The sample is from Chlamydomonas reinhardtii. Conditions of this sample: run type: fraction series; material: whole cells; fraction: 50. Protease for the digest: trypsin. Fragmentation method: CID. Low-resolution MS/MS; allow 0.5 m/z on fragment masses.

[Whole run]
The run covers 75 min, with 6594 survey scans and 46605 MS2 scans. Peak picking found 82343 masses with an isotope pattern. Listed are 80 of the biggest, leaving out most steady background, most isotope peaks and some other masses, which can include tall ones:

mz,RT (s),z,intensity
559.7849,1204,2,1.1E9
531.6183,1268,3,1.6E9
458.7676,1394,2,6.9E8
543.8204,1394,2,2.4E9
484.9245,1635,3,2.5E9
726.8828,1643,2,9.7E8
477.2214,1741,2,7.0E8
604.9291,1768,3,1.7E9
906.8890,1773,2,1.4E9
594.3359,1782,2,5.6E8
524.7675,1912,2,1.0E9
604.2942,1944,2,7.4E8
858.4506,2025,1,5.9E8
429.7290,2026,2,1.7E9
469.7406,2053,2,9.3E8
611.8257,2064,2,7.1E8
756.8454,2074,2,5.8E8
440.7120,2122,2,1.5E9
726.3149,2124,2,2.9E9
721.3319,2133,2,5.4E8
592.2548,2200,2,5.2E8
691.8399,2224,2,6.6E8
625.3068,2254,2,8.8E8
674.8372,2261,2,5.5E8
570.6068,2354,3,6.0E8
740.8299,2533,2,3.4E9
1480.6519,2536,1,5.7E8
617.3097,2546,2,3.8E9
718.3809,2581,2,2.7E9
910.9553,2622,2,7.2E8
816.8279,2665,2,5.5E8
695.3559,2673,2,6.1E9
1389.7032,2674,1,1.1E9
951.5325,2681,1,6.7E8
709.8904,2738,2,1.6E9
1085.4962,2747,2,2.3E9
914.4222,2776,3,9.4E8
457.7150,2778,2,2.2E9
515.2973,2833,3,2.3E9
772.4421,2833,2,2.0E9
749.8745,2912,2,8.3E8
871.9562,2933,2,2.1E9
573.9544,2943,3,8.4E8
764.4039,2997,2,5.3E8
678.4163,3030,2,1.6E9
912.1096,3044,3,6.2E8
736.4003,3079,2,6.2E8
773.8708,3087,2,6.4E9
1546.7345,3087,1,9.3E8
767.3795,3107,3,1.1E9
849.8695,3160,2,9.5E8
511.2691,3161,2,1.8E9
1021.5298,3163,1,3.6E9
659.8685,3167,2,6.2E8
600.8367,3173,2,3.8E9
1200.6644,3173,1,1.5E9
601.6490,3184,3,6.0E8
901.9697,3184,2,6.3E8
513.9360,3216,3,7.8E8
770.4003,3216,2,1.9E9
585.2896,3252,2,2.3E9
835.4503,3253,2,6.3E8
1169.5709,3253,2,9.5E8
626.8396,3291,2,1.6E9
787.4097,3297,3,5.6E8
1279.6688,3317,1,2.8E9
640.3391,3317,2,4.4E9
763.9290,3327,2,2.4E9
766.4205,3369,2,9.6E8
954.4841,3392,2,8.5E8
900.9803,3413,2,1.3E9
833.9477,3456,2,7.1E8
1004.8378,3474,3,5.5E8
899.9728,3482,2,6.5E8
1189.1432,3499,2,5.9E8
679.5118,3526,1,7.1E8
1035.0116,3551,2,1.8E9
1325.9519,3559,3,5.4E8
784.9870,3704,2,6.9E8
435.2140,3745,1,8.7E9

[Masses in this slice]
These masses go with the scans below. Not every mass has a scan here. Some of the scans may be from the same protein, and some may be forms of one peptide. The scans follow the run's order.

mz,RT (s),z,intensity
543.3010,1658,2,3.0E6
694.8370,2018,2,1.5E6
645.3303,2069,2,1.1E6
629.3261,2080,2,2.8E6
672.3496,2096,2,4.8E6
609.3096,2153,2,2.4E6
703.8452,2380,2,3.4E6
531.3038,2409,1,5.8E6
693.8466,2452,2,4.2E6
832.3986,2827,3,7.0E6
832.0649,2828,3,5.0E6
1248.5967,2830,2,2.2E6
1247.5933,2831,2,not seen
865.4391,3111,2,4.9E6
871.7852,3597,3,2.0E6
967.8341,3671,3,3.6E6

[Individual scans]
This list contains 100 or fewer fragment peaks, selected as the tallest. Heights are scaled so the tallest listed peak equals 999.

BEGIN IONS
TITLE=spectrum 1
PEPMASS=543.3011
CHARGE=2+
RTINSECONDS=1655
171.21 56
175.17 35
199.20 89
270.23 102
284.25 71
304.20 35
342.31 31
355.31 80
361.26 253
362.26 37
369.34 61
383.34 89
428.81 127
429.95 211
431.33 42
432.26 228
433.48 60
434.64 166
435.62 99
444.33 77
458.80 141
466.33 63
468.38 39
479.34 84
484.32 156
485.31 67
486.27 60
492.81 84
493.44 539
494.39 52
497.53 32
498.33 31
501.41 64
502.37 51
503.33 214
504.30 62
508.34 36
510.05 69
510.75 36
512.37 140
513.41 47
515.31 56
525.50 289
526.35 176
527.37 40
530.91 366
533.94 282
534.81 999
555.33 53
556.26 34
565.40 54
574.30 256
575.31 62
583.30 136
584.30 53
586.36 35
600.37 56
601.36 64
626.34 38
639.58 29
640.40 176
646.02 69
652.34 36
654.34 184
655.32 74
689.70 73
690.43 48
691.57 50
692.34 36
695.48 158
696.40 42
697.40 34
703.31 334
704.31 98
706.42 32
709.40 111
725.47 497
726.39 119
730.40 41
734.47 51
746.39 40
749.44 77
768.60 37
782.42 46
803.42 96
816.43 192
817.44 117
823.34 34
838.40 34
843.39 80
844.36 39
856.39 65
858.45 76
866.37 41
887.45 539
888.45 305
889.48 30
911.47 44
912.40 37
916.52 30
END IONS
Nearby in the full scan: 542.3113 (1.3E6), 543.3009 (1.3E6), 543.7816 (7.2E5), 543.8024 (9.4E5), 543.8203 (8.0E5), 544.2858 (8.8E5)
Assigned peaks:
- 175.17: y1 +R
- 304.20: y2 +E
- 361.26: y3 +G
- 432.26: y4 +A
- 503.33: y5 +A
- 574.30: y6 +A
- 703.31: y7 +E
- 816.43: y8 +L
- 887.45: y9 +A
- 199.20: b2 +VV
- 270.23: b3 +A
- 383.34: b4 +L
- 512.37: b5 +E
- 583.30: b6 +A
- 654.34: b7 +A
- 725.47: b8 +A
- 782.42: b9 +G
- 911.47: b10 +E
- 565.40: b6-H2O
- 171.21: a2
- 355.31: a4
- 484.32: a5
- 362.26: y3 isotope
- 504.30: y5 isotope
- 513.41: b5 isotope
- 575.31: y6 isotope
- 584.30: b6 isotope
- 655.32: b7 isotope
- 704.31: y7 isotope
- 726.39: b8 isotope
- 817.44: y8 isotope
- 888.45: y9 isotope
Leading candidate: VVALEAAAGER (0.99)

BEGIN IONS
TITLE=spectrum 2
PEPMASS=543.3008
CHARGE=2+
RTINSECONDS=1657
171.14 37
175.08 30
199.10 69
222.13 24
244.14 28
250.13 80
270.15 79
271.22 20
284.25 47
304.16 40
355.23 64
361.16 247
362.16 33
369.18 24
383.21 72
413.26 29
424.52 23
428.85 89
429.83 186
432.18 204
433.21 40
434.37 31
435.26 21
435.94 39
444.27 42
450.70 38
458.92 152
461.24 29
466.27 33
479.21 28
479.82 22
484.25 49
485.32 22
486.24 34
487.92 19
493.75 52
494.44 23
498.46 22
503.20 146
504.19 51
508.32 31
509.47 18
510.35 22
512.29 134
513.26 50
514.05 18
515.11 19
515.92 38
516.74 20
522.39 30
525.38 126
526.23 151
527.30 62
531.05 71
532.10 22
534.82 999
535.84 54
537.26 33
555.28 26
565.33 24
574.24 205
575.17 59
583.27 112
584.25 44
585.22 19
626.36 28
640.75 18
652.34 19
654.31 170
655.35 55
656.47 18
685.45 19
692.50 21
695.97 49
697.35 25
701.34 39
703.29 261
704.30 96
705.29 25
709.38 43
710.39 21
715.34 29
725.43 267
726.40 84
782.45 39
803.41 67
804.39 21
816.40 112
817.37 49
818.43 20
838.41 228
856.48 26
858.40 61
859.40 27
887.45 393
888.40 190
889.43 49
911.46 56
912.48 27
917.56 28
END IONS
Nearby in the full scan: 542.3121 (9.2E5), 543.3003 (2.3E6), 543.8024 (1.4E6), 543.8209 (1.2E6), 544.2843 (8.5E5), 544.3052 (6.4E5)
The same precursor as scan 1 and at about the same time. The peaks in common include that scan's y2, y3, y4, y5, y6, y7, y8 and y9.
Assigned peaks:
- 175.08: y1 +R
- 304.16: y2 +E
- 361.16: y3 +G
- 432.18: y4 +A
- 503.20: y5 +A
- 574.24: y6 +A
- 703.29: y7 +E
- 816.40: y8 +L
- 887.45: y9 +A
- 199.10: b2 +VV
- 270.15: b3 +A
- 383.21: b4 +L
- 512.29: b5 +E
- 583.27: b6 +A
- 654.31: b7 +A
- 725.43: b8 +A
- 782.45: b9 +G
- 911.46: b10 +E
- 486.24: y5-NH3
- 565.33: b6-H2O
- 171.14: a2
- 355.23: a4
- 362.16: y3 isotope
- 433.21: y4 isotope
- 504.19: y5 isotope
- 513.26: b5 isotope
- 575.17: y6 isotope
- 584.25: b6 isotope
- 655.35: b7 isotope
- 704.30: y7 isotope
- 726.40: b8 isotope
- 817.37: y8 isotope
- 888.40: y9 isotope
- 912.48: b10 isotope
Leading candidate: VVALEAAAGER (0.99)

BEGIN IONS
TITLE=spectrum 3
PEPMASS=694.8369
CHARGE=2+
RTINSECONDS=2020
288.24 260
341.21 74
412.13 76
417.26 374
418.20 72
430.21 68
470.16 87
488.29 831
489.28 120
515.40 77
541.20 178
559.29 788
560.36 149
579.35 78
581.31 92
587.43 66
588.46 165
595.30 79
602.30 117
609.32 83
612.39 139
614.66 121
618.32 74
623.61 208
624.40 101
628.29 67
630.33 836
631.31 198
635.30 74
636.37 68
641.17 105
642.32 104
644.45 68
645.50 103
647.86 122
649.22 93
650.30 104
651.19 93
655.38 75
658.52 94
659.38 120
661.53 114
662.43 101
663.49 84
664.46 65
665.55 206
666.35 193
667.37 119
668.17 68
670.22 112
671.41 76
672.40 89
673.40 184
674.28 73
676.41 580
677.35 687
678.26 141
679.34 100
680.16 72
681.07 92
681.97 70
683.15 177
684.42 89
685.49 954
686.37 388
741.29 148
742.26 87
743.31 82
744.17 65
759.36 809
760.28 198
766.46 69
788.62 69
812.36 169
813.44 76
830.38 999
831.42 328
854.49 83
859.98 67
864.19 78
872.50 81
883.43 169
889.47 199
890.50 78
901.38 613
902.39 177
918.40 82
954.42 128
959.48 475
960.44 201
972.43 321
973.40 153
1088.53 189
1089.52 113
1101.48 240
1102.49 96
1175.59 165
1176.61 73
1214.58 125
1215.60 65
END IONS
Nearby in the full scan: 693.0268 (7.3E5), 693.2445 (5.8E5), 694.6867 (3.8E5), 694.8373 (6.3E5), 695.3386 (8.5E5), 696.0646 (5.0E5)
Assigned peaks:
- 288.24: y2 +LR
- 417.26: y3 +E
- 488.29: y4 +A
- 559.29: y5 +A
- 759.36: y7 +EA
- 959.48: y9 +EA
- 1088.53: y10 +E
- 1175.59: y11 +S
- 588.46: y11²⁺
- 659.38: y13²⁺ +AA
- 430.21: b5
- 901.38: b10
- 972.43: b11 +A
- 1101.48: b12 +E
- 1214.58: b13 +L
- 412.13: b5-H2O
- 541.20: b6-H2O
- 741.29: b8-H2O
- 812.36: b9-H2O
- 883.43: b10-H2O
- 954.42: b11-H2O
- 602.30: a7
- 630.33: y6 or b7
- 830.38: y8 or b9
- 685.49: precursor-H2O²⁺
- 418.20: y3 isotope
- 489.28: y4 isotope
- 560.36: y5 isotope
- 742.26: b8-H2O isotope
- 760.28: y7 isotope
- 902.39: b10 isotope
- 960.44: y9 isotope
- 973.40: b11 isotope
- 1089.52: y10 isotope
- 1102.49: b12 isotope
- 1176.61: y11 isotope
- 1215.60: b13 isotope
Leading candidate: AAASEEAEAAAELR (0.99)

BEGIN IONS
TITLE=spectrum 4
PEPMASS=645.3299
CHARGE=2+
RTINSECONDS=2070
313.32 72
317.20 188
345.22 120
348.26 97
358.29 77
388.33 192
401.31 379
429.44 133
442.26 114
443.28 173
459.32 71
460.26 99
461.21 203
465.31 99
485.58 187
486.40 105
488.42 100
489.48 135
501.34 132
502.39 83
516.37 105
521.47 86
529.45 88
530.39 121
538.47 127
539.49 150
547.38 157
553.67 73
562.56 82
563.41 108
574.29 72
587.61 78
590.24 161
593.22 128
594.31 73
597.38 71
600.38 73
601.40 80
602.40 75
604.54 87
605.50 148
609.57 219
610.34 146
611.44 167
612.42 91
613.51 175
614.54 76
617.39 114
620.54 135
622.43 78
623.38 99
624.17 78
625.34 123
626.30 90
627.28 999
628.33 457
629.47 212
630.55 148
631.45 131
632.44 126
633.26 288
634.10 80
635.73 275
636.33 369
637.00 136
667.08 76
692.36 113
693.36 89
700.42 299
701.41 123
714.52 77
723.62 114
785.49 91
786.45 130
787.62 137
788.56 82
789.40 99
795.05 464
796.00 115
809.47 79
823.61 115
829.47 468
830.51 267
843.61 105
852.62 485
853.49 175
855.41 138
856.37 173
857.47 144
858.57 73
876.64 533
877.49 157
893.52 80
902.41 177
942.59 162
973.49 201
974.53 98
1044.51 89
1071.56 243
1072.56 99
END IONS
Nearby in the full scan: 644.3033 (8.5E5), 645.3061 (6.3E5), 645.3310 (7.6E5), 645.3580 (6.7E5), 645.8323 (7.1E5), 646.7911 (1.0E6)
Assigned peaks:
- 317.20: y3 +AAR
- 388.33: y4 +A
- 501.34: y5 +L
- 700.42: y7 +AQ
- 829.47: y8 +E
- 942.59: y9 +L
- 1071.56: y10 +E
- 348.26: b3 +AM[Oxidation]E
- 461.21: b4 +L
- 590.24: b5 +E
- 789.40: b7 +AQ
- 902.41: b8 +L
- 973.49: b9 +A
- 1044.51: b10 +A
- 443.28: b4-H2O
- 636.33: precursor-H2O²⁺
- 701.41: y7 isotope
- 830.51: y8 isotope
- 974.53: b9 isotope
- 1072.56: y10 isotope
Leading candidate: AM[Oxidation]ELEAQLAAAR (0.99)

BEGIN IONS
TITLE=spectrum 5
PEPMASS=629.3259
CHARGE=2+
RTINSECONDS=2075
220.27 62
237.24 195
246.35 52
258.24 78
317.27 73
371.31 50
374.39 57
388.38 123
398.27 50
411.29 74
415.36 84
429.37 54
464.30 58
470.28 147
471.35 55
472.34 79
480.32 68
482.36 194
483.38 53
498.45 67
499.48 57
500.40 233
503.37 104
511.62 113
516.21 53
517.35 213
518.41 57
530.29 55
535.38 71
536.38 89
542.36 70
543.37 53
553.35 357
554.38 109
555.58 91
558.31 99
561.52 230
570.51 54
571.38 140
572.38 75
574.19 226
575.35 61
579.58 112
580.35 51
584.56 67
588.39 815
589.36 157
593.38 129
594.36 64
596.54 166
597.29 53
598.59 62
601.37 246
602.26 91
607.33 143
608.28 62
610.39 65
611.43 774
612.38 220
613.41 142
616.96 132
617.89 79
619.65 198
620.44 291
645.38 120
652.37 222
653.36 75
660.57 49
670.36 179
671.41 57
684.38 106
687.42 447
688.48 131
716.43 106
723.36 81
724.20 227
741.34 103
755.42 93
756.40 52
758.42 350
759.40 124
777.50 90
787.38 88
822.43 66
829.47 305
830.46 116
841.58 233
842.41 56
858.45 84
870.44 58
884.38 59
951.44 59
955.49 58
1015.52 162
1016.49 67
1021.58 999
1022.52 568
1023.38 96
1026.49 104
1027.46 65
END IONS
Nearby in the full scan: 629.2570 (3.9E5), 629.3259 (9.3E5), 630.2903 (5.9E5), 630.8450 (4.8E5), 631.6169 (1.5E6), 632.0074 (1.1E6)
Assigned peaks:
- 317.27: y3 +AAR
- 388.38: y4 +A
- 517.35: y5 +E
- 588.39: y6 +A
- 687.42: y7 +V
- 758.42: y8 +A
- 829.47: y9 +A
- 415.36: y9²⁺
- 1015.52: y11 +GE
- 429.37: b4
- 571.38: b6 +AA
- 670.36: b7 +V
- 741.34: b8 +A
- 870.44: b9 +E
- 411.29: b4-H2O
- 553.35: b6-H2O
- 652.37: b7-H2O
- 723.36: b8-H2O
- 472.34: a5
- 620.44: precursor-H2O²⁺
- 518.41: y5 isotope
- 554.38: b6-H2O isotope
- 589.36: y6 isotope
- 653.36: b7-H2O isotope
- 671.41: b7 isotope
- 688.48: y7 isotope
- 759.40: y8 isotope
- 830.46: y9 isotope
- 1016.49: y11 isotope
Leading candidate: ELGEAAVAEAAAR (0.99)

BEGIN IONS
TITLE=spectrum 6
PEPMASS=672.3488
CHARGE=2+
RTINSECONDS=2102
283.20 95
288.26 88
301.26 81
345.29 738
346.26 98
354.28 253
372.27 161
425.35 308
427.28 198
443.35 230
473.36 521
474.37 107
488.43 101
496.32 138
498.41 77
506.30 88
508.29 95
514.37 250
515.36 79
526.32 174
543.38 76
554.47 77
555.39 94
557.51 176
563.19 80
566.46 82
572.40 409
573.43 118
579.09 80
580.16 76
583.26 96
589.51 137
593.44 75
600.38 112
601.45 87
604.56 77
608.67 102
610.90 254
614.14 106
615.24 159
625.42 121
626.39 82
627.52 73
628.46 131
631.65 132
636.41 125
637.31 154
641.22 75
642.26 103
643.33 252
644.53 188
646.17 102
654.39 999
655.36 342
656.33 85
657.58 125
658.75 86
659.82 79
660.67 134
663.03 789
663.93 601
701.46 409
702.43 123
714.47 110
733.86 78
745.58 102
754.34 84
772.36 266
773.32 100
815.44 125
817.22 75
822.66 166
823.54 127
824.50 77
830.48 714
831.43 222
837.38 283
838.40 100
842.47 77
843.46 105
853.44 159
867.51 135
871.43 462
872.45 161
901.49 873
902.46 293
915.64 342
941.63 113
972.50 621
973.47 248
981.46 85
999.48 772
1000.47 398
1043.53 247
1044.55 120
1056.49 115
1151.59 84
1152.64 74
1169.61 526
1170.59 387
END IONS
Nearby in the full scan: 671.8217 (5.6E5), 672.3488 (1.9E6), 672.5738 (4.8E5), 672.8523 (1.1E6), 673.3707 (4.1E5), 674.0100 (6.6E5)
Assigned peaks:
- 288.26: y2 +LR
- 345.29: y3 +G
- 473.36: y4 +Q
- 572.40: y5 +V
- 701.46: y6 +E
- 830.48: y7 +E
- 901.49: y8 +A
- 972.50: y9 +A
- 1043.53: y10 +A
- 593.44: y12²⁺ +AA
- 301.26: b4
- 372.27: b5 +A
- 443.35: b6 +A
- 514.37: b7 +A
- 643.33: b8 +E
- 772.36: b9 +E
- 871.43: b10 +V
- 999.48: b11 +Q
- 1056.49: b12 +G
- 1169.61: b13 +L
- 554.47: y5-H2O
- 555.39: y5-NH3
- 283.20: b4-H2O
- 354.28: b5-H2O
- 496.32: b7-H2O
- 625.42: b8-H2O
- 754.34: b9-H2O
- 853.44: b10-H2O
- 981.46: b11-H2O
- 1151.59: b13-H2O
- 663.03: precursor-H2O²⁺
- 474.37: y4 isotope
- 515.36: b7 isotope
- 573.43: y5 isotope
- 702.43: y6 isotope
- 773.32: b9 isotope
- 831.43: y7 isotope
- 872.45: b10 isotope
- 902.46: y8 isotope
- 973.47: y9 isotope
- 1000.47: b11 isotope
- 1044.55: y10 isotope
- 1170.59: b13 isotope
Leading candidate: ASAAAAAEEVQGLR (0.99)

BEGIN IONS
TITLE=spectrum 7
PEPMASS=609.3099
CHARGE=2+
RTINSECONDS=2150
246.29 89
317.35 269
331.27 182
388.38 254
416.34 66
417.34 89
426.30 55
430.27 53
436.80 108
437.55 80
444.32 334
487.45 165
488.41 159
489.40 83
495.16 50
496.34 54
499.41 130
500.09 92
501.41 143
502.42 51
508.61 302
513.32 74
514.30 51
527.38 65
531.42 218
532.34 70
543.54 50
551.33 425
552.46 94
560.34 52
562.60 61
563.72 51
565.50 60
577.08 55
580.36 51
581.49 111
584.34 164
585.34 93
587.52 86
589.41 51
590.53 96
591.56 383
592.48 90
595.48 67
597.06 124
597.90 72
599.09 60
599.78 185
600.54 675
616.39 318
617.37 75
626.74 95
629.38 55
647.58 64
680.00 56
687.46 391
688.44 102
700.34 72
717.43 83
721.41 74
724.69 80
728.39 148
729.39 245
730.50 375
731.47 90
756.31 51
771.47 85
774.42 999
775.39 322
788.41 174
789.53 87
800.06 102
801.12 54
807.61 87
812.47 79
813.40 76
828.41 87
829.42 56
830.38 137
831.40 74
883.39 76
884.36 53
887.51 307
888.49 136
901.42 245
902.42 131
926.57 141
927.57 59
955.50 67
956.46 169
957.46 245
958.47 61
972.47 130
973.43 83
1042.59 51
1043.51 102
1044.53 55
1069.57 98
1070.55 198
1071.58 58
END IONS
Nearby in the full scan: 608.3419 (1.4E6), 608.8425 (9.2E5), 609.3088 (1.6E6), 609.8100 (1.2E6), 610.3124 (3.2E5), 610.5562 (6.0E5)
Assigned peaks:
- 246.29: y2 +AR
- 317.35: y3 +A
- 388.38: y4 +A
- 501.41: y5 +L
- 616.39: y6 +D
- 687.46: y7 +A
- 774.42: y8 +S
- 887.51: y9 +L
- 508.61: y10²⁺ +Q
- 331.27: b3 +SDQ
- 444.32: b4 +L
- 531.42: b5 +S
- 717.43: b7 +AD
- 830.38: b8 +L
- 901.42: b9 +A
- 972.47: b10 +A
- 1043.51: b11 +A
- 426.30: b4-H2O
- 513.32: b5-H2O
- 584.34: b6-H2O
- 700.34: b7-NH3
- 812.47: b8-H2O
- 883.39: b9-H2O
- 955.50: b10-NH3
- 416.34: a4
- 600.54: precursor-H2O²⁺
- 502.42: y5 isotope
- 532.34: b5 isotope
- 617.37: y6 isotope
- 688.44: y7 isotope
- 775.39: y8 isotope
- 831.40: b8 isotope
- 888.49: y9 isotope
- 902.42: b9 isotope
- 973.43: b10 isotope
- 1044.53: b11 isotope
Leading candidate: SDQLSADLAAAR (0.99)

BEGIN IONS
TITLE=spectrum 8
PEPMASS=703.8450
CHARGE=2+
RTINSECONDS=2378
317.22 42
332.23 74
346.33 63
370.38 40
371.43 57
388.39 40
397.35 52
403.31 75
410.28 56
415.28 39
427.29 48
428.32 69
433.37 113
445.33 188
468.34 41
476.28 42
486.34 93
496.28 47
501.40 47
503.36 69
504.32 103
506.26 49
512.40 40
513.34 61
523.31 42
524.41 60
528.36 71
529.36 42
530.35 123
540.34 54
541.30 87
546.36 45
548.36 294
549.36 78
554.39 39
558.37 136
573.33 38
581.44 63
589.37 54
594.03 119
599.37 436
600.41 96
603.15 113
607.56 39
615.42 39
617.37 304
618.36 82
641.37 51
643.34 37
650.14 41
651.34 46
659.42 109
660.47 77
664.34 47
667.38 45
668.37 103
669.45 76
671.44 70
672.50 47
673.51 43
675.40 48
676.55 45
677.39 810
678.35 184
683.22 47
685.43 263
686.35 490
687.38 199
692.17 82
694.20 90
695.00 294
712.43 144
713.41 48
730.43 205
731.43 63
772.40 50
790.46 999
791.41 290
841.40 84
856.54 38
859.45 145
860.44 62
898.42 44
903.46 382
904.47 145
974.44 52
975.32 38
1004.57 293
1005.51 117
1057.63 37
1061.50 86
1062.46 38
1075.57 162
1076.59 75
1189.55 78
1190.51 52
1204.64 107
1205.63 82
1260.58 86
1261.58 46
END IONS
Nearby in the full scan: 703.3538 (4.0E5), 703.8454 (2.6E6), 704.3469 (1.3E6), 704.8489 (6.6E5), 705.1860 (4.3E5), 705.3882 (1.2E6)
Assigned peaks:
- 346.33: y4
- 433.37: y5 +S
- 548.36: y6 +D
- 677.39: y7 +E
- 790.46: y8 +L
- 903.46: y9 +L
- 1004.57: y10 +T
- 1075.57: y11 +A
- 1204.64: y12 +E
- 603.15: y12²⁺
- 668.37: y13²⁺ +M
- 332.23: b3 +AME
- 403.31: b4 +A
- 504.32: b5 +T
- 617.37: b6 +L
- 730.43: b7 +L
- 859.45: b8 +E
- 974.44: b9 +D
- 1061.50: b10 +S
- 1189.55: b12 +GA
- 1260.58: b13 +A
- 415.28: y5-H2O
- 530.35: y6-H2O
- 772.40: y8-H2O
- 1057.63: y11-H2O
- 594.03: y12-H2O²⁺
- 486.34: b5-H2O
- 599.37: b6-H2O
- 712.43: b7-H2O
- 841.40: b8-H2O
- 476.28: a5
- 589.37: a6
- 659.42: y13-H2O²⁺ or y7-H2O
- 695.00: precursor-H2O²⁺
- 549.36: y6 isotope
- 600.41: b6-H2O isotope
- 618.36: b6 isotope
- 678.35: y7 isotope
- 713.41: b7-H2O isotope
- 731.43: b7 isotope
- 791.41: y8 isotope
- 860.44: b8 isotope
- 904.47: y9 isotope
- 975.32: b9 isotope
- 1005.51: y10 isotope
- 1062.46: b10 isotope
- 1076.59: y11 isotope
- 1190.51: b12 isotope
- 1205.63: y12 isotope
- 1261.58: b13 isotope
Leading candidate: AMEATLLEDSGAAK (0.99)

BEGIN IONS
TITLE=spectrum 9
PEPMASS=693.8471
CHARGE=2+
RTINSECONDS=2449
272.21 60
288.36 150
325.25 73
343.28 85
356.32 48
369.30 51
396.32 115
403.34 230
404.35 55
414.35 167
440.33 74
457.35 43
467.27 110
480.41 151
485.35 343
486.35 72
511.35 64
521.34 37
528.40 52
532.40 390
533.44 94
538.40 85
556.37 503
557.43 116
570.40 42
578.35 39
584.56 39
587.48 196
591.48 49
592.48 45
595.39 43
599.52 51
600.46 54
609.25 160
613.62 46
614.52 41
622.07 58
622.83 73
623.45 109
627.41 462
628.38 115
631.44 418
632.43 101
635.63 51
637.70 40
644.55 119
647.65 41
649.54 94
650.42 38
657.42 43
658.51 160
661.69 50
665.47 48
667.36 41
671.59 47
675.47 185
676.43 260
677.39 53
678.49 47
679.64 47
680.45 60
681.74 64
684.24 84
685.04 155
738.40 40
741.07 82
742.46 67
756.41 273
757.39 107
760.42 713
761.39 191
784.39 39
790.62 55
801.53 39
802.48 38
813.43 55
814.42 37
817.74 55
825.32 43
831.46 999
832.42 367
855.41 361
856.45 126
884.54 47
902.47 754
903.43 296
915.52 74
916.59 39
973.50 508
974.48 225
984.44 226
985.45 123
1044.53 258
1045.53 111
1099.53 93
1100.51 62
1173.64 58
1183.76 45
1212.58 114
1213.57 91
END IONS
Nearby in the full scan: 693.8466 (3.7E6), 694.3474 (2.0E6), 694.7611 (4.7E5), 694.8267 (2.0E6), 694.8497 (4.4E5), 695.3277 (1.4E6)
Assigned peaks:
- 288.36: y2 +LR
- 403.34: y3 +D
- 532.40: y4 +E
- 631.44: y5 +V
- 760.42: y6 +E
- 831.46: y7 +A
- 902.47: y8 +A
- 973.50: y9 +A
- 1044.53: y10 +A
- 1173.64: y11 +E
- 587.48: y11²⁺
- 622.83: y12²⁺ +A
- 658.51: y13²⁺ +A
- 343.28: b4
- 414.35: b5 +A
- 485.35: b6 +A
- 556.37: b7 +A
- 627.41: b8 +A
- 756.41: b9 +E
- 855.41: b10 +V
- 984.44: b11 +E
- 1099.53: b12 +D
- 1212.58: b13 +L
- 742.46: y6-H2O
- 813.43: y7-H2O
- 884.54: y8-H2O
- 649.54: y13-H2O²⁺
- 325.25: b4-H2O
- 396.32: b5-H2O
- 467.27: b6-H2O
- 538.40: b7-H2O
- 738.40: b9-H2O
- 457.35: a6
- 685.04: precursor-H2O²⁺
- 404.35: y3 isotope
- 486.35: b6 isotope
- 533.44: y4 isotope
- 557.43: b7 isotope
- 628.38: b8 isotope
- 632.43: y5 isotope
- 757.39: b9 isotope
- 761.39: y6 isotope
- 832.42: y7 isotope
- 856.45: b10 isotope
- 903.43: y8 isotope
- 974.48: y9 isotope
- 985.45: b11 isotope
- 1045.53: y10 isotope
- 1100.51: b12 isotope
- 1213.57: b13 isotope
Leading candidate: AAAEAAAAEVEDLR (0.99)

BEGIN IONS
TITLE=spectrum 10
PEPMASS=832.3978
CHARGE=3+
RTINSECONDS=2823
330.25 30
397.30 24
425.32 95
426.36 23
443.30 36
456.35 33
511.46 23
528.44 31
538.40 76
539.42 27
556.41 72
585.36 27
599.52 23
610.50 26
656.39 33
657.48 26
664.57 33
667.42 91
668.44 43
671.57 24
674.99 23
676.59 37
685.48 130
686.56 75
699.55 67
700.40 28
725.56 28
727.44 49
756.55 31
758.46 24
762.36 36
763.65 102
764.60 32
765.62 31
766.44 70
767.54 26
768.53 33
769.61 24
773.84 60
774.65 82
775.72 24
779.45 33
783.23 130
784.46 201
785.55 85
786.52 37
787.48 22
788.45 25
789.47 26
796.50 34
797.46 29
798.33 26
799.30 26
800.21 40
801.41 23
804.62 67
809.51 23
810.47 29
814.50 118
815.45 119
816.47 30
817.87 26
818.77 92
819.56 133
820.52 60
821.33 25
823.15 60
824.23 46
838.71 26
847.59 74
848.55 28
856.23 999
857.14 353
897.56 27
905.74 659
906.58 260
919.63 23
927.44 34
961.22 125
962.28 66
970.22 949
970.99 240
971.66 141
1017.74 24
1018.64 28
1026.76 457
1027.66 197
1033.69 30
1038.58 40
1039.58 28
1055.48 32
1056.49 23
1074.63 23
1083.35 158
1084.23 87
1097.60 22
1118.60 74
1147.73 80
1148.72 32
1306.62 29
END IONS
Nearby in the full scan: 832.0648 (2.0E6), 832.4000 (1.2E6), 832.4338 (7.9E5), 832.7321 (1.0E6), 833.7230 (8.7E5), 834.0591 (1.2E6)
Assigned peaks:
- 456.35: y4
- 585.36: y5 +E
- 656.39: y6 +A
- 727.44: y7 +A
- 927.44: y9 +AE
- 1055.48: y10 +Q
- 763.65: y15²⁺
- 905.74: y18²⁺ +VGQ
- 970.22: y19²⁺ +E
- 1026.76: y20²⁺ +L
- 1083.35: y21²⁺ +L
- 1147.73: y22²⁺ +E
- 330.25: b3 +EAE
- 443.30: b4 +L
- 556.41: b5 +L
- 685.48: b6 +E
- 1097.60: b10
- 961.22: y19-H2O²⁺
- 425.32: b4-H2O
- 667.42: b6-H2O
- 784.46: b7 or b15²⁺
- 856.23: y17²⁺ or y8
- 426.36: b4-H2O isotope
- 668.44: b6-H2O isotope
- 686.56: b6 isotope
- 1056.49: y10 isotope
Leading candidate: EAELLEVGQQAEAAQAEAAEGHSR as its M+1 isotope (0.95)

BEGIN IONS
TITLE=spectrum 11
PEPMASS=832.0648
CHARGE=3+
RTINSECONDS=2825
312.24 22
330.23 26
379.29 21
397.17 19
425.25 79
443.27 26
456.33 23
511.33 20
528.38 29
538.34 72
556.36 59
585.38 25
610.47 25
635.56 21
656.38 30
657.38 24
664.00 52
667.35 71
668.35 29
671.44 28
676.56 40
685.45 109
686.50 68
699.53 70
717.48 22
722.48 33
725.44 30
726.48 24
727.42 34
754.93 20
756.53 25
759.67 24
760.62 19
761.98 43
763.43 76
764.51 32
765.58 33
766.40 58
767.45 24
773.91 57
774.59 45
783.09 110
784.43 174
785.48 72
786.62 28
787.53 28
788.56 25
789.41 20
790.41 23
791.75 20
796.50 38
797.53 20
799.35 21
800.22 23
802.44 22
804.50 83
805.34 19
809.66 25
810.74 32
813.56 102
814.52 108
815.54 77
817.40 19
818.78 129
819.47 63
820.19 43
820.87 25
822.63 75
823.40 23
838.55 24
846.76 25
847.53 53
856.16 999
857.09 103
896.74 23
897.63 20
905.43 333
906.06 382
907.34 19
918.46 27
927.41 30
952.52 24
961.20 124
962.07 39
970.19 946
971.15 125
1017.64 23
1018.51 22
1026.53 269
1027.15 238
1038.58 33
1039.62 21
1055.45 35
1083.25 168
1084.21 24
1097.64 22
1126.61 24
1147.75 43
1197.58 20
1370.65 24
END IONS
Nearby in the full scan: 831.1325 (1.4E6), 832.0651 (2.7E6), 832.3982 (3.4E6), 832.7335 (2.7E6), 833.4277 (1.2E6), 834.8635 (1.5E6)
Assigned peaks:
- 456.33: y4
- 585.38: y5 +E
- 656.38: y6 +A
- 727.42: y7 +A
- 927.41: y9 +AE
- 1055.45: y10 +Q
- 1126.61: y11 +A
- 1197.58: y12 +A
- 905.43: y18²⁺
- 970.19: y19²⁺ +E
- 1026.53: y20²⁺ +L
- 1083.25: y21²⁺ +L
- 330.23: b3 +EAE
- 443.27: b4 +L
- 556.36: b5 +L
- 685.45: b6 +E
- 1097.64: b10
- 961.20: y19-H2O²⁺
- 783.09: y23-H2O³⁺
- 425.25: b4-H2O
- 538.34: b5-H2O
- 667.35: b6-H2O
- 813.56: a8
- 784.43: b7 or b15²⁺
- 818.78: y16-H2O²⁺ or y16-NH3²⁺
- 856.16: y17²⁺ or y8
- 668.35: b6-H2O isotope
Leading candidate: EAELLEVGQQAEAAQAEAAEGHSR (0.99)

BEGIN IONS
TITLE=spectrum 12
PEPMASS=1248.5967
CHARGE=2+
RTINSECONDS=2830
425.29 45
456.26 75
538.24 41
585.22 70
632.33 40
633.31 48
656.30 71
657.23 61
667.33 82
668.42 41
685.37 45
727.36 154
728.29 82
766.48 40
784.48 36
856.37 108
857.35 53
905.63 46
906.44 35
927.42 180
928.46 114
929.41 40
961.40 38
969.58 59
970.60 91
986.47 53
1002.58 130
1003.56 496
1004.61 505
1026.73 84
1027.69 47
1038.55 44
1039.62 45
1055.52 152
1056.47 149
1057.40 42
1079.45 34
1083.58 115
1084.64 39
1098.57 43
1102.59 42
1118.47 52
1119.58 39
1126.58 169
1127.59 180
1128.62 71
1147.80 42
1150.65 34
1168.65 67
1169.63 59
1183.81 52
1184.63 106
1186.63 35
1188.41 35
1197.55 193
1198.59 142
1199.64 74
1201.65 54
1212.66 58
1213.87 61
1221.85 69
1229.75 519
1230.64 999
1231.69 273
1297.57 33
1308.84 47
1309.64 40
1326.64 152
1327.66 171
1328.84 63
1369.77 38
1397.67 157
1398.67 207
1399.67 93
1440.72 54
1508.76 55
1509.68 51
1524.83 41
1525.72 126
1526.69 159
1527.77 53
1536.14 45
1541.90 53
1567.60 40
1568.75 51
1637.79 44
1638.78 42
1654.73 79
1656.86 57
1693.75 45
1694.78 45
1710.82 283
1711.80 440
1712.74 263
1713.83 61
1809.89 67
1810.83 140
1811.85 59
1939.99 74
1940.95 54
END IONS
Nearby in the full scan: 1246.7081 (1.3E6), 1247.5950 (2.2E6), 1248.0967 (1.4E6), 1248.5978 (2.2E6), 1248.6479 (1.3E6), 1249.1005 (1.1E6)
Assigned peaks:
- 456.26: y4
- 585.22: y5 +E
- 656.30: y6 +A
- 727.36: y7 +A
- 856.37: y8 +E
- 927.42: y9 +A
- 1055.52: y10 +Q
- 1126.58: y11 +A
- 1197.55: y12 +A
- 1326.64: y13 +E
- 1397.67: y14 +A
- 1526.69: y15 +Q[Deamidated]
- 1654.73: y16 +Q
- 1711.80: y17 +G
- 1810.83: y18 +V
- 1939.99: y19 +E
- 970.60: y19²⁺
- 1083.58: y21²⁺ +LL
- 685.37: b6
- 784.48: b7 +V
- 969.58: b9 +GQ
- 1098.57: b10 +Q[Deamidated]
- 1169.63: b11 +A
- 1369.77: b13 +EA
- 1440.72: b14 +A
- 1568.75: b15 +Q
- 1038.55: y10-NH3
- 1508.76: y15-H2O
- 1637.79: y16-NH3
- 1693.75: y17-H2O
- 425.29: b4-H2O
- 538.24: b5-H2O
- 667.33: b6-H2O
- 766.48: b7-H2O
- 668.42: b6-H2O isotope
- 728.29: y7 isotope
- 857.35: y8 isotope
- 928.46: y9 isotope
- 1198.59: y12 isotope
- 1527.77: y15 isotope
- 1638.78: y16-NH3 isotope
- 1712.74: y17 isotope
- 1940.95: y19 isotope
Leading candidate: EAELLEVGQQ[Deamidated]AEAAQAEAAEGHSR as its M+1 isotope (0.50); alternatively EAELLEVGQQAEAAQ[Deamidated]AEAAEGHSR as its M+1 isotope (0.35)

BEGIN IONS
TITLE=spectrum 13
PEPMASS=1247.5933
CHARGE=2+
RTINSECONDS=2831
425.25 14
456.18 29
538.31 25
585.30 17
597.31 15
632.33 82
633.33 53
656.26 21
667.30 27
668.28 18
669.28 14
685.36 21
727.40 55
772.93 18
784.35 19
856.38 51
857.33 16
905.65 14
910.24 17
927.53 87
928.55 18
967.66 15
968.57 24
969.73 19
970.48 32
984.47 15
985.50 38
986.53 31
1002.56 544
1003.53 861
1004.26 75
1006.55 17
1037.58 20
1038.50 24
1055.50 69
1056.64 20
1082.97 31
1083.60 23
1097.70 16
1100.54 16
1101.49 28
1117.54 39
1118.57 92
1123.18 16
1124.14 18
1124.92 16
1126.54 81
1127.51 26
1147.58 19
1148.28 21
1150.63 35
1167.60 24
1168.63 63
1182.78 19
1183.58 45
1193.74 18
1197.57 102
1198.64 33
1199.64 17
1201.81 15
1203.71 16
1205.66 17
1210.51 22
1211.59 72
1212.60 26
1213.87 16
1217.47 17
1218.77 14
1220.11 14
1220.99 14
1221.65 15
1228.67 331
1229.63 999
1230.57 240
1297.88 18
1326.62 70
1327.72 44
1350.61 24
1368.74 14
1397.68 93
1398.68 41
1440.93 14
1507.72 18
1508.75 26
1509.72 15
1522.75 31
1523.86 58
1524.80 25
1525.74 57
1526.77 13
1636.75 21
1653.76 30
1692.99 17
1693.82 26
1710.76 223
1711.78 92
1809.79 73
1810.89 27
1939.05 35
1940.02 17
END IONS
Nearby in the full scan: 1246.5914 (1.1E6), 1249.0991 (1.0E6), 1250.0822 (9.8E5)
The same neutral mass as scan 11, at another charge and at about the same time. The peaks in common include scan 11's y5, y6, y7, y9, y10, y11, y12 and y21²⁺.
Assigned peaks:
- 456.18: y4
- 585.30: y5 +E
- 656.26: y6 +A
- 727.40: y7 +A
- 856.38: y8 +E
- 927.53: y9 +A
- 1055.50: y10 +Q
- 1126.54: y11 +A
- 1197.57: y12 +A
- 1326.62: y13 +E
- 1397.68: y14 +A
- 1525.74: y15 +Q
- 1653.76: y16 +Q
- 1710.76: y17 +G
- 1809.79: y18 +V
- 1939.05: y19 +E
- 1082.97: y21²⁺ +LL
- 685.36: b6
- 1168.63: b11
- 1038.50: y10-NH3
- 1508.75: y15-NH3
- 1636.75: y16-NH3
- 1693.82: y17-NH3
- 538.31: b5-H2O
- 667.30: b6-H2O
- 1150.63: b11-H2O
- 1350.61: b13-H2O
- 857.33: y8 isotope
- 928.55: y9 isotope
- 1056.64: y10 isotope
- 1127.51: y11 isotope
- 1198.64: y12 isotope
- 1327.72: y13 isotope
- 1398.68: y14 isotope
- 1509.72: y15-NH3 isotope
- 1526.77: y15 isotope
- 1711.78: y17 isotope
- 1940.02: y19 isotope
Leading candidate: EAELLEVGQQAEAAQAEAAEGHSR (0.99)

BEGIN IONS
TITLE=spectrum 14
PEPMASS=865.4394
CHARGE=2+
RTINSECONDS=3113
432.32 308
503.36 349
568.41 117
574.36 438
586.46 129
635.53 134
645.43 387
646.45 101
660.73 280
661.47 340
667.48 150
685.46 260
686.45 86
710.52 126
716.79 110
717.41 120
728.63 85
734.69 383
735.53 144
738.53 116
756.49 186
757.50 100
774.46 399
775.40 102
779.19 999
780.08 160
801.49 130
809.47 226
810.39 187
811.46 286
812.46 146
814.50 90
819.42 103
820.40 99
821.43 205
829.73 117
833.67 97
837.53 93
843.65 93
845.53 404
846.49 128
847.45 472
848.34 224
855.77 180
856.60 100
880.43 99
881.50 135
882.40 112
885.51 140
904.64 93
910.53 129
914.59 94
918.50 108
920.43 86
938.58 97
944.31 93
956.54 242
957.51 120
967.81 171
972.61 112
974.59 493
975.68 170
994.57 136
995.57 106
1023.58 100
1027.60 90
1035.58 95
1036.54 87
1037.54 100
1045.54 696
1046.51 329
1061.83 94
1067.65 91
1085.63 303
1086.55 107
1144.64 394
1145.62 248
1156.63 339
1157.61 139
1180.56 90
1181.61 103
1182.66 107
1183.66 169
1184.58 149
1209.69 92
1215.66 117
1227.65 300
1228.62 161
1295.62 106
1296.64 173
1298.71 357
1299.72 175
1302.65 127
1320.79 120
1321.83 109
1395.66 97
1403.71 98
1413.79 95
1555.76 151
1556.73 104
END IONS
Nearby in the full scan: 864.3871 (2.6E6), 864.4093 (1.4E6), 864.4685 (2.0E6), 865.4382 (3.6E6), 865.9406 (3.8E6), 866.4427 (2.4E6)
Assigned peaks:
- 432.32: y4
- 503.36: y5 +A
- 574.36: y6 +A
- 645.43: y7 +A
- 774.46: y8 +E
- 845.53: y9 +A
- 974.59: y10 +E
- 1045.54: y11 +A
- 1144.64: y12 +V
- 1215.66: y13 +A
- 1302.65: y14 +S
- 1403.71: y15 +T
- 586.46: b7
- 685.46: b8 +V
- 756.49: b9 +A
- 885.51: b10 +E
- 956.54: b11 +A
- 1085.63: b12 +E
- 1156.63: b13 +A
- 1227.65: b14 +A
- 1298.71: b15 +A
- 1413.79: b16 +D
- 1555.76: b18 +AA
- 1027.60: y11-H2O
- 568.41: b7-H2O
- 667.48: b8-H2O
- 738.53: b9-H2O
- 938.58: b11-H2O
- 1067.65: b12-H2O
- 1209.69: b14-H2O
- 646.45: y7 isotope
- 686.45: b8 isotope
- 757.50: b9 isotope
- 775.40: y8 isotope
- 846.49: y9 isotope
- 975.68: y10 isotope
- 1046.51: y11 isotope
- 1086.55: b12 isotope
- 1145.62: y12 isotope
- 1157.61: b13 isotope
- 1228.62: b14 isotope
- 1299.72: b15 isotope
- 1556.73: b18 isotope
Leading candidate: AAALTSAVAEAEAAADAAR (0.99)

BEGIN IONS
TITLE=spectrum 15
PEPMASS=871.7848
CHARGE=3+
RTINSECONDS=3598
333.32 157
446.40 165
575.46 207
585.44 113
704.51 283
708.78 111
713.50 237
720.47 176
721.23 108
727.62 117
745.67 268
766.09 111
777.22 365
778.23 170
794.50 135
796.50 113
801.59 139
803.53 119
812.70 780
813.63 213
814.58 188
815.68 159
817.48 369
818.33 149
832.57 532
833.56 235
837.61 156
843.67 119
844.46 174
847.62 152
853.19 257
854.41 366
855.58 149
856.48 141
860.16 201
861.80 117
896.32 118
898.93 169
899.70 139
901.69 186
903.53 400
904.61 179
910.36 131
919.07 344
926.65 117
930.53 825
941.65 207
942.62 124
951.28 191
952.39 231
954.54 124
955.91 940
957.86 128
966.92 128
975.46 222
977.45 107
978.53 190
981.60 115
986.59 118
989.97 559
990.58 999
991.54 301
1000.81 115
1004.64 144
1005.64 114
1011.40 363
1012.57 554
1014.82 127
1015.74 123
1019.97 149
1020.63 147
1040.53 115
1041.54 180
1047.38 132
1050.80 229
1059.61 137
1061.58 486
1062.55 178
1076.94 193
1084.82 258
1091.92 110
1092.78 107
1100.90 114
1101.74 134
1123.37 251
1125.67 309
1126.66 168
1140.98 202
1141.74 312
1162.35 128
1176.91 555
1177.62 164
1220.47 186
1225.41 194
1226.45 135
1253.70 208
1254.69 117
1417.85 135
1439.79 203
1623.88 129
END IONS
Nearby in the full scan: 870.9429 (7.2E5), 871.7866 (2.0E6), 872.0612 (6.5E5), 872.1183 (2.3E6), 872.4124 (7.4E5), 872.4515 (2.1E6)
Assigned peaks:
- 333.32: y3 +ASR
- 446.40: y4 +L
- 575.46: y5 +E
- 704.51: y6 +E
- 832.57: y7 +Q
- 903.53: y8 +A
- 990.58: y9 +S
- 1061.58: y10 +A
- 801.59: y15²⁺
- 901.69: y17²⁺ +EA
- 951.28: y18²⁺ +V
- 1050.80: y20²⁺ +AQ
- 585.44: b6
- 713.50: b7 +Q
- 941.65: b9 +VE
- 1012.57: b10 +A
- 1125.67: b11 +L
- 1253.70: b12 +Q
- 1439.79: b14 +GE
- 720.47: b14²⁺
- 777.22: b15²⁺ +L
- 1623.88: b16 +A
- 812.70: b16²⁺
- 955.91: b19²⁺ +SAQ
- 1084.82: b21²⁺ +EE
- 1176.91: b23²⁺ +LA
- 1220.47: b24²⁺ +S
- 794.50: b8-H2O
- 803.53: b16-H2O²⁺
- 833.56: y7 isotope
- 904.61: y8 isotope
- 942.62: b9 isotope
- 991.54: y9 isotope
- 1062.55: y10 isotope
- 1126.66: b11 isotope
- 1254.69: b12 isotope
Leading candidate: VAELTAQVEALQGELASAQEELASR (0.99)

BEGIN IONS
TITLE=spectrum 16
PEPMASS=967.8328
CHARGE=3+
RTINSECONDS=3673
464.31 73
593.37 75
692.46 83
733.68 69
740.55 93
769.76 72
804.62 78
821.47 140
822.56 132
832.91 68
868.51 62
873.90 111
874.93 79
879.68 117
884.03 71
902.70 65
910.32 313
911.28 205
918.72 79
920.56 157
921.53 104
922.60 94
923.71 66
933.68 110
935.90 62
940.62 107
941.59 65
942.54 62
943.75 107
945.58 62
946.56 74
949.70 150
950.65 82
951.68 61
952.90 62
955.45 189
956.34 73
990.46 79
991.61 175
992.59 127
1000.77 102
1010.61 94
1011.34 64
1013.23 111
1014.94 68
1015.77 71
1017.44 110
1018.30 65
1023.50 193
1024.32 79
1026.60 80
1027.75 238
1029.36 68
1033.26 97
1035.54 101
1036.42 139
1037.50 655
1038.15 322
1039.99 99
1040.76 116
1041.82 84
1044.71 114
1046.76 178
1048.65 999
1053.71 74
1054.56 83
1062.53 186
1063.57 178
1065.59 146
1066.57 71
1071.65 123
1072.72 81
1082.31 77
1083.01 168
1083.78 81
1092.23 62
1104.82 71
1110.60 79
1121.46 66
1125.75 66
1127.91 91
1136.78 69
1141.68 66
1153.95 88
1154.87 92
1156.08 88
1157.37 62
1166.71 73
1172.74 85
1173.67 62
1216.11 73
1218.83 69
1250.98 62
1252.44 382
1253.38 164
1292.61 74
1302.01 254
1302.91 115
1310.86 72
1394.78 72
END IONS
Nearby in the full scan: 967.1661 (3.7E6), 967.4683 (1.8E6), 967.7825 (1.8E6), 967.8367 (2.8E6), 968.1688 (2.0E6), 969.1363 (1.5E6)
Assigned peaks:
- 464.31: y4
- 593.37: y5 +E
- 692.46: y6 +V
- 821.47: y7 +E
- 920.56: y8 +V
- 991.61: y9 +A
- 1062.53: y10 +A
- 1044.71: y22²⁺
- 740.55: b7
- 940.62: b9 +AE
- 1053.71: b10 +L
- 1394.78: b14
- 1153.95: b25²⁺
- 910.32: b20-H2O²⁺
- 945.58: b21-H2O²⁺
- 1035.54: b10-H2O or y22-H2O²⁺
- 921.53: y8 isotope
- 941.59: b9 isotope
- 992.59: y9 isotope
Leading candidate: AALEQQVAELQAAAAAAGTAAAVEVETTSR as its M+3 isotope (0.65); alternatively AALEQQVAELQ[Deamidated]AAAAAAGTAAAVEVETTSR as its M+2 isotope (0.15)
The 1 Da shift has two readings: isotope or deamidation.

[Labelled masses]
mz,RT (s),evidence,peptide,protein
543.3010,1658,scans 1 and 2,VVALEAAAGER,Uncharacterized protein (A0A2K3DKA0)
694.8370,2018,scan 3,AAASEEAEAAAELR,Uncharacterized protein (A0A2K3DKA0)
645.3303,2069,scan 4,AM[Oxidation]ELEAQLAAAR,Uncharacterized protein (A0A2K3DKA0)
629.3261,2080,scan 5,ELGEAAVAEAAAR,Uncharacterized protein (A0A2K3DKA0)
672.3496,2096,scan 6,ASAAAAAEEVQGLR,Uncharacterized protein (A0A2K3DKA0)
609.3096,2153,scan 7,SDQLSADLAAAR,Uncharacterized protein (A0A2K3DKA0)
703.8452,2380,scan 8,AMEATLLEDSGAAK,Uncharacterized protein (A0A2K3DKA0)
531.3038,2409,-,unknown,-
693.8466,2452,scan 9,AAAEAAAAEVEDLR,Uncharacterized protein (A0A2K3DKA0)
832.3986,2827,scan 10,EAELLEVGQQAEAAQAEAAEGHSR as its M+1 isotope,Uncharacterized protein (A0A2K3DKA0)
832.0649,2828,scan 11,EAELLEVGQQAEAAQAEAAEGHSR,Uncharacterized protein (A0A2K3DKA0)
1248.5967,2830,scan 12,EAELLEVGQQ[Deamidated]AEAAQAEAAEGHSR as its M+1 isotope (uncertain),Uncharacterized protein (A0A2K3DKA0)
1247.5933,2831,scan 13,EAELLEVGQQAEAAQAEAAEGHSR,Uncharacterized protein (A0A2K3DKA0)
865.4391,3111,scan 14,AAALTSAVAEAEAAADAAR,Uncharacterized protein (A0A2K3DKA0)
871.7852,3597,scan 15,VAELTAQVEALQGELASAQEELASR,Uncharacterized protein (A0A2K3DKA0)
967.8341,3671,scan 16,AALEQQVAELQAAAAAAGTAAAVEVETTSR as its M+3 isotope (uncertain),"Uncharacterized protein (A0A2K3DKA0), if the peptide is right"

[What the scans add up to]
- Scans 1, 2, 3, 4, 5, 6, 7, 8, 9, 10, 11, 12, 13, 14 and 15: 11 peptides of Uncharacterized protein (CHLRE_07g336750v5, A0A2K3DKA0). These scans cover residues 2316-2364, 2374-2387, 2422-2435, 2509-2520, 2535-2558, 2590-2608, 2807-2820 and 2854-2879 of its 3869 residues. Scan 16 may belong here too.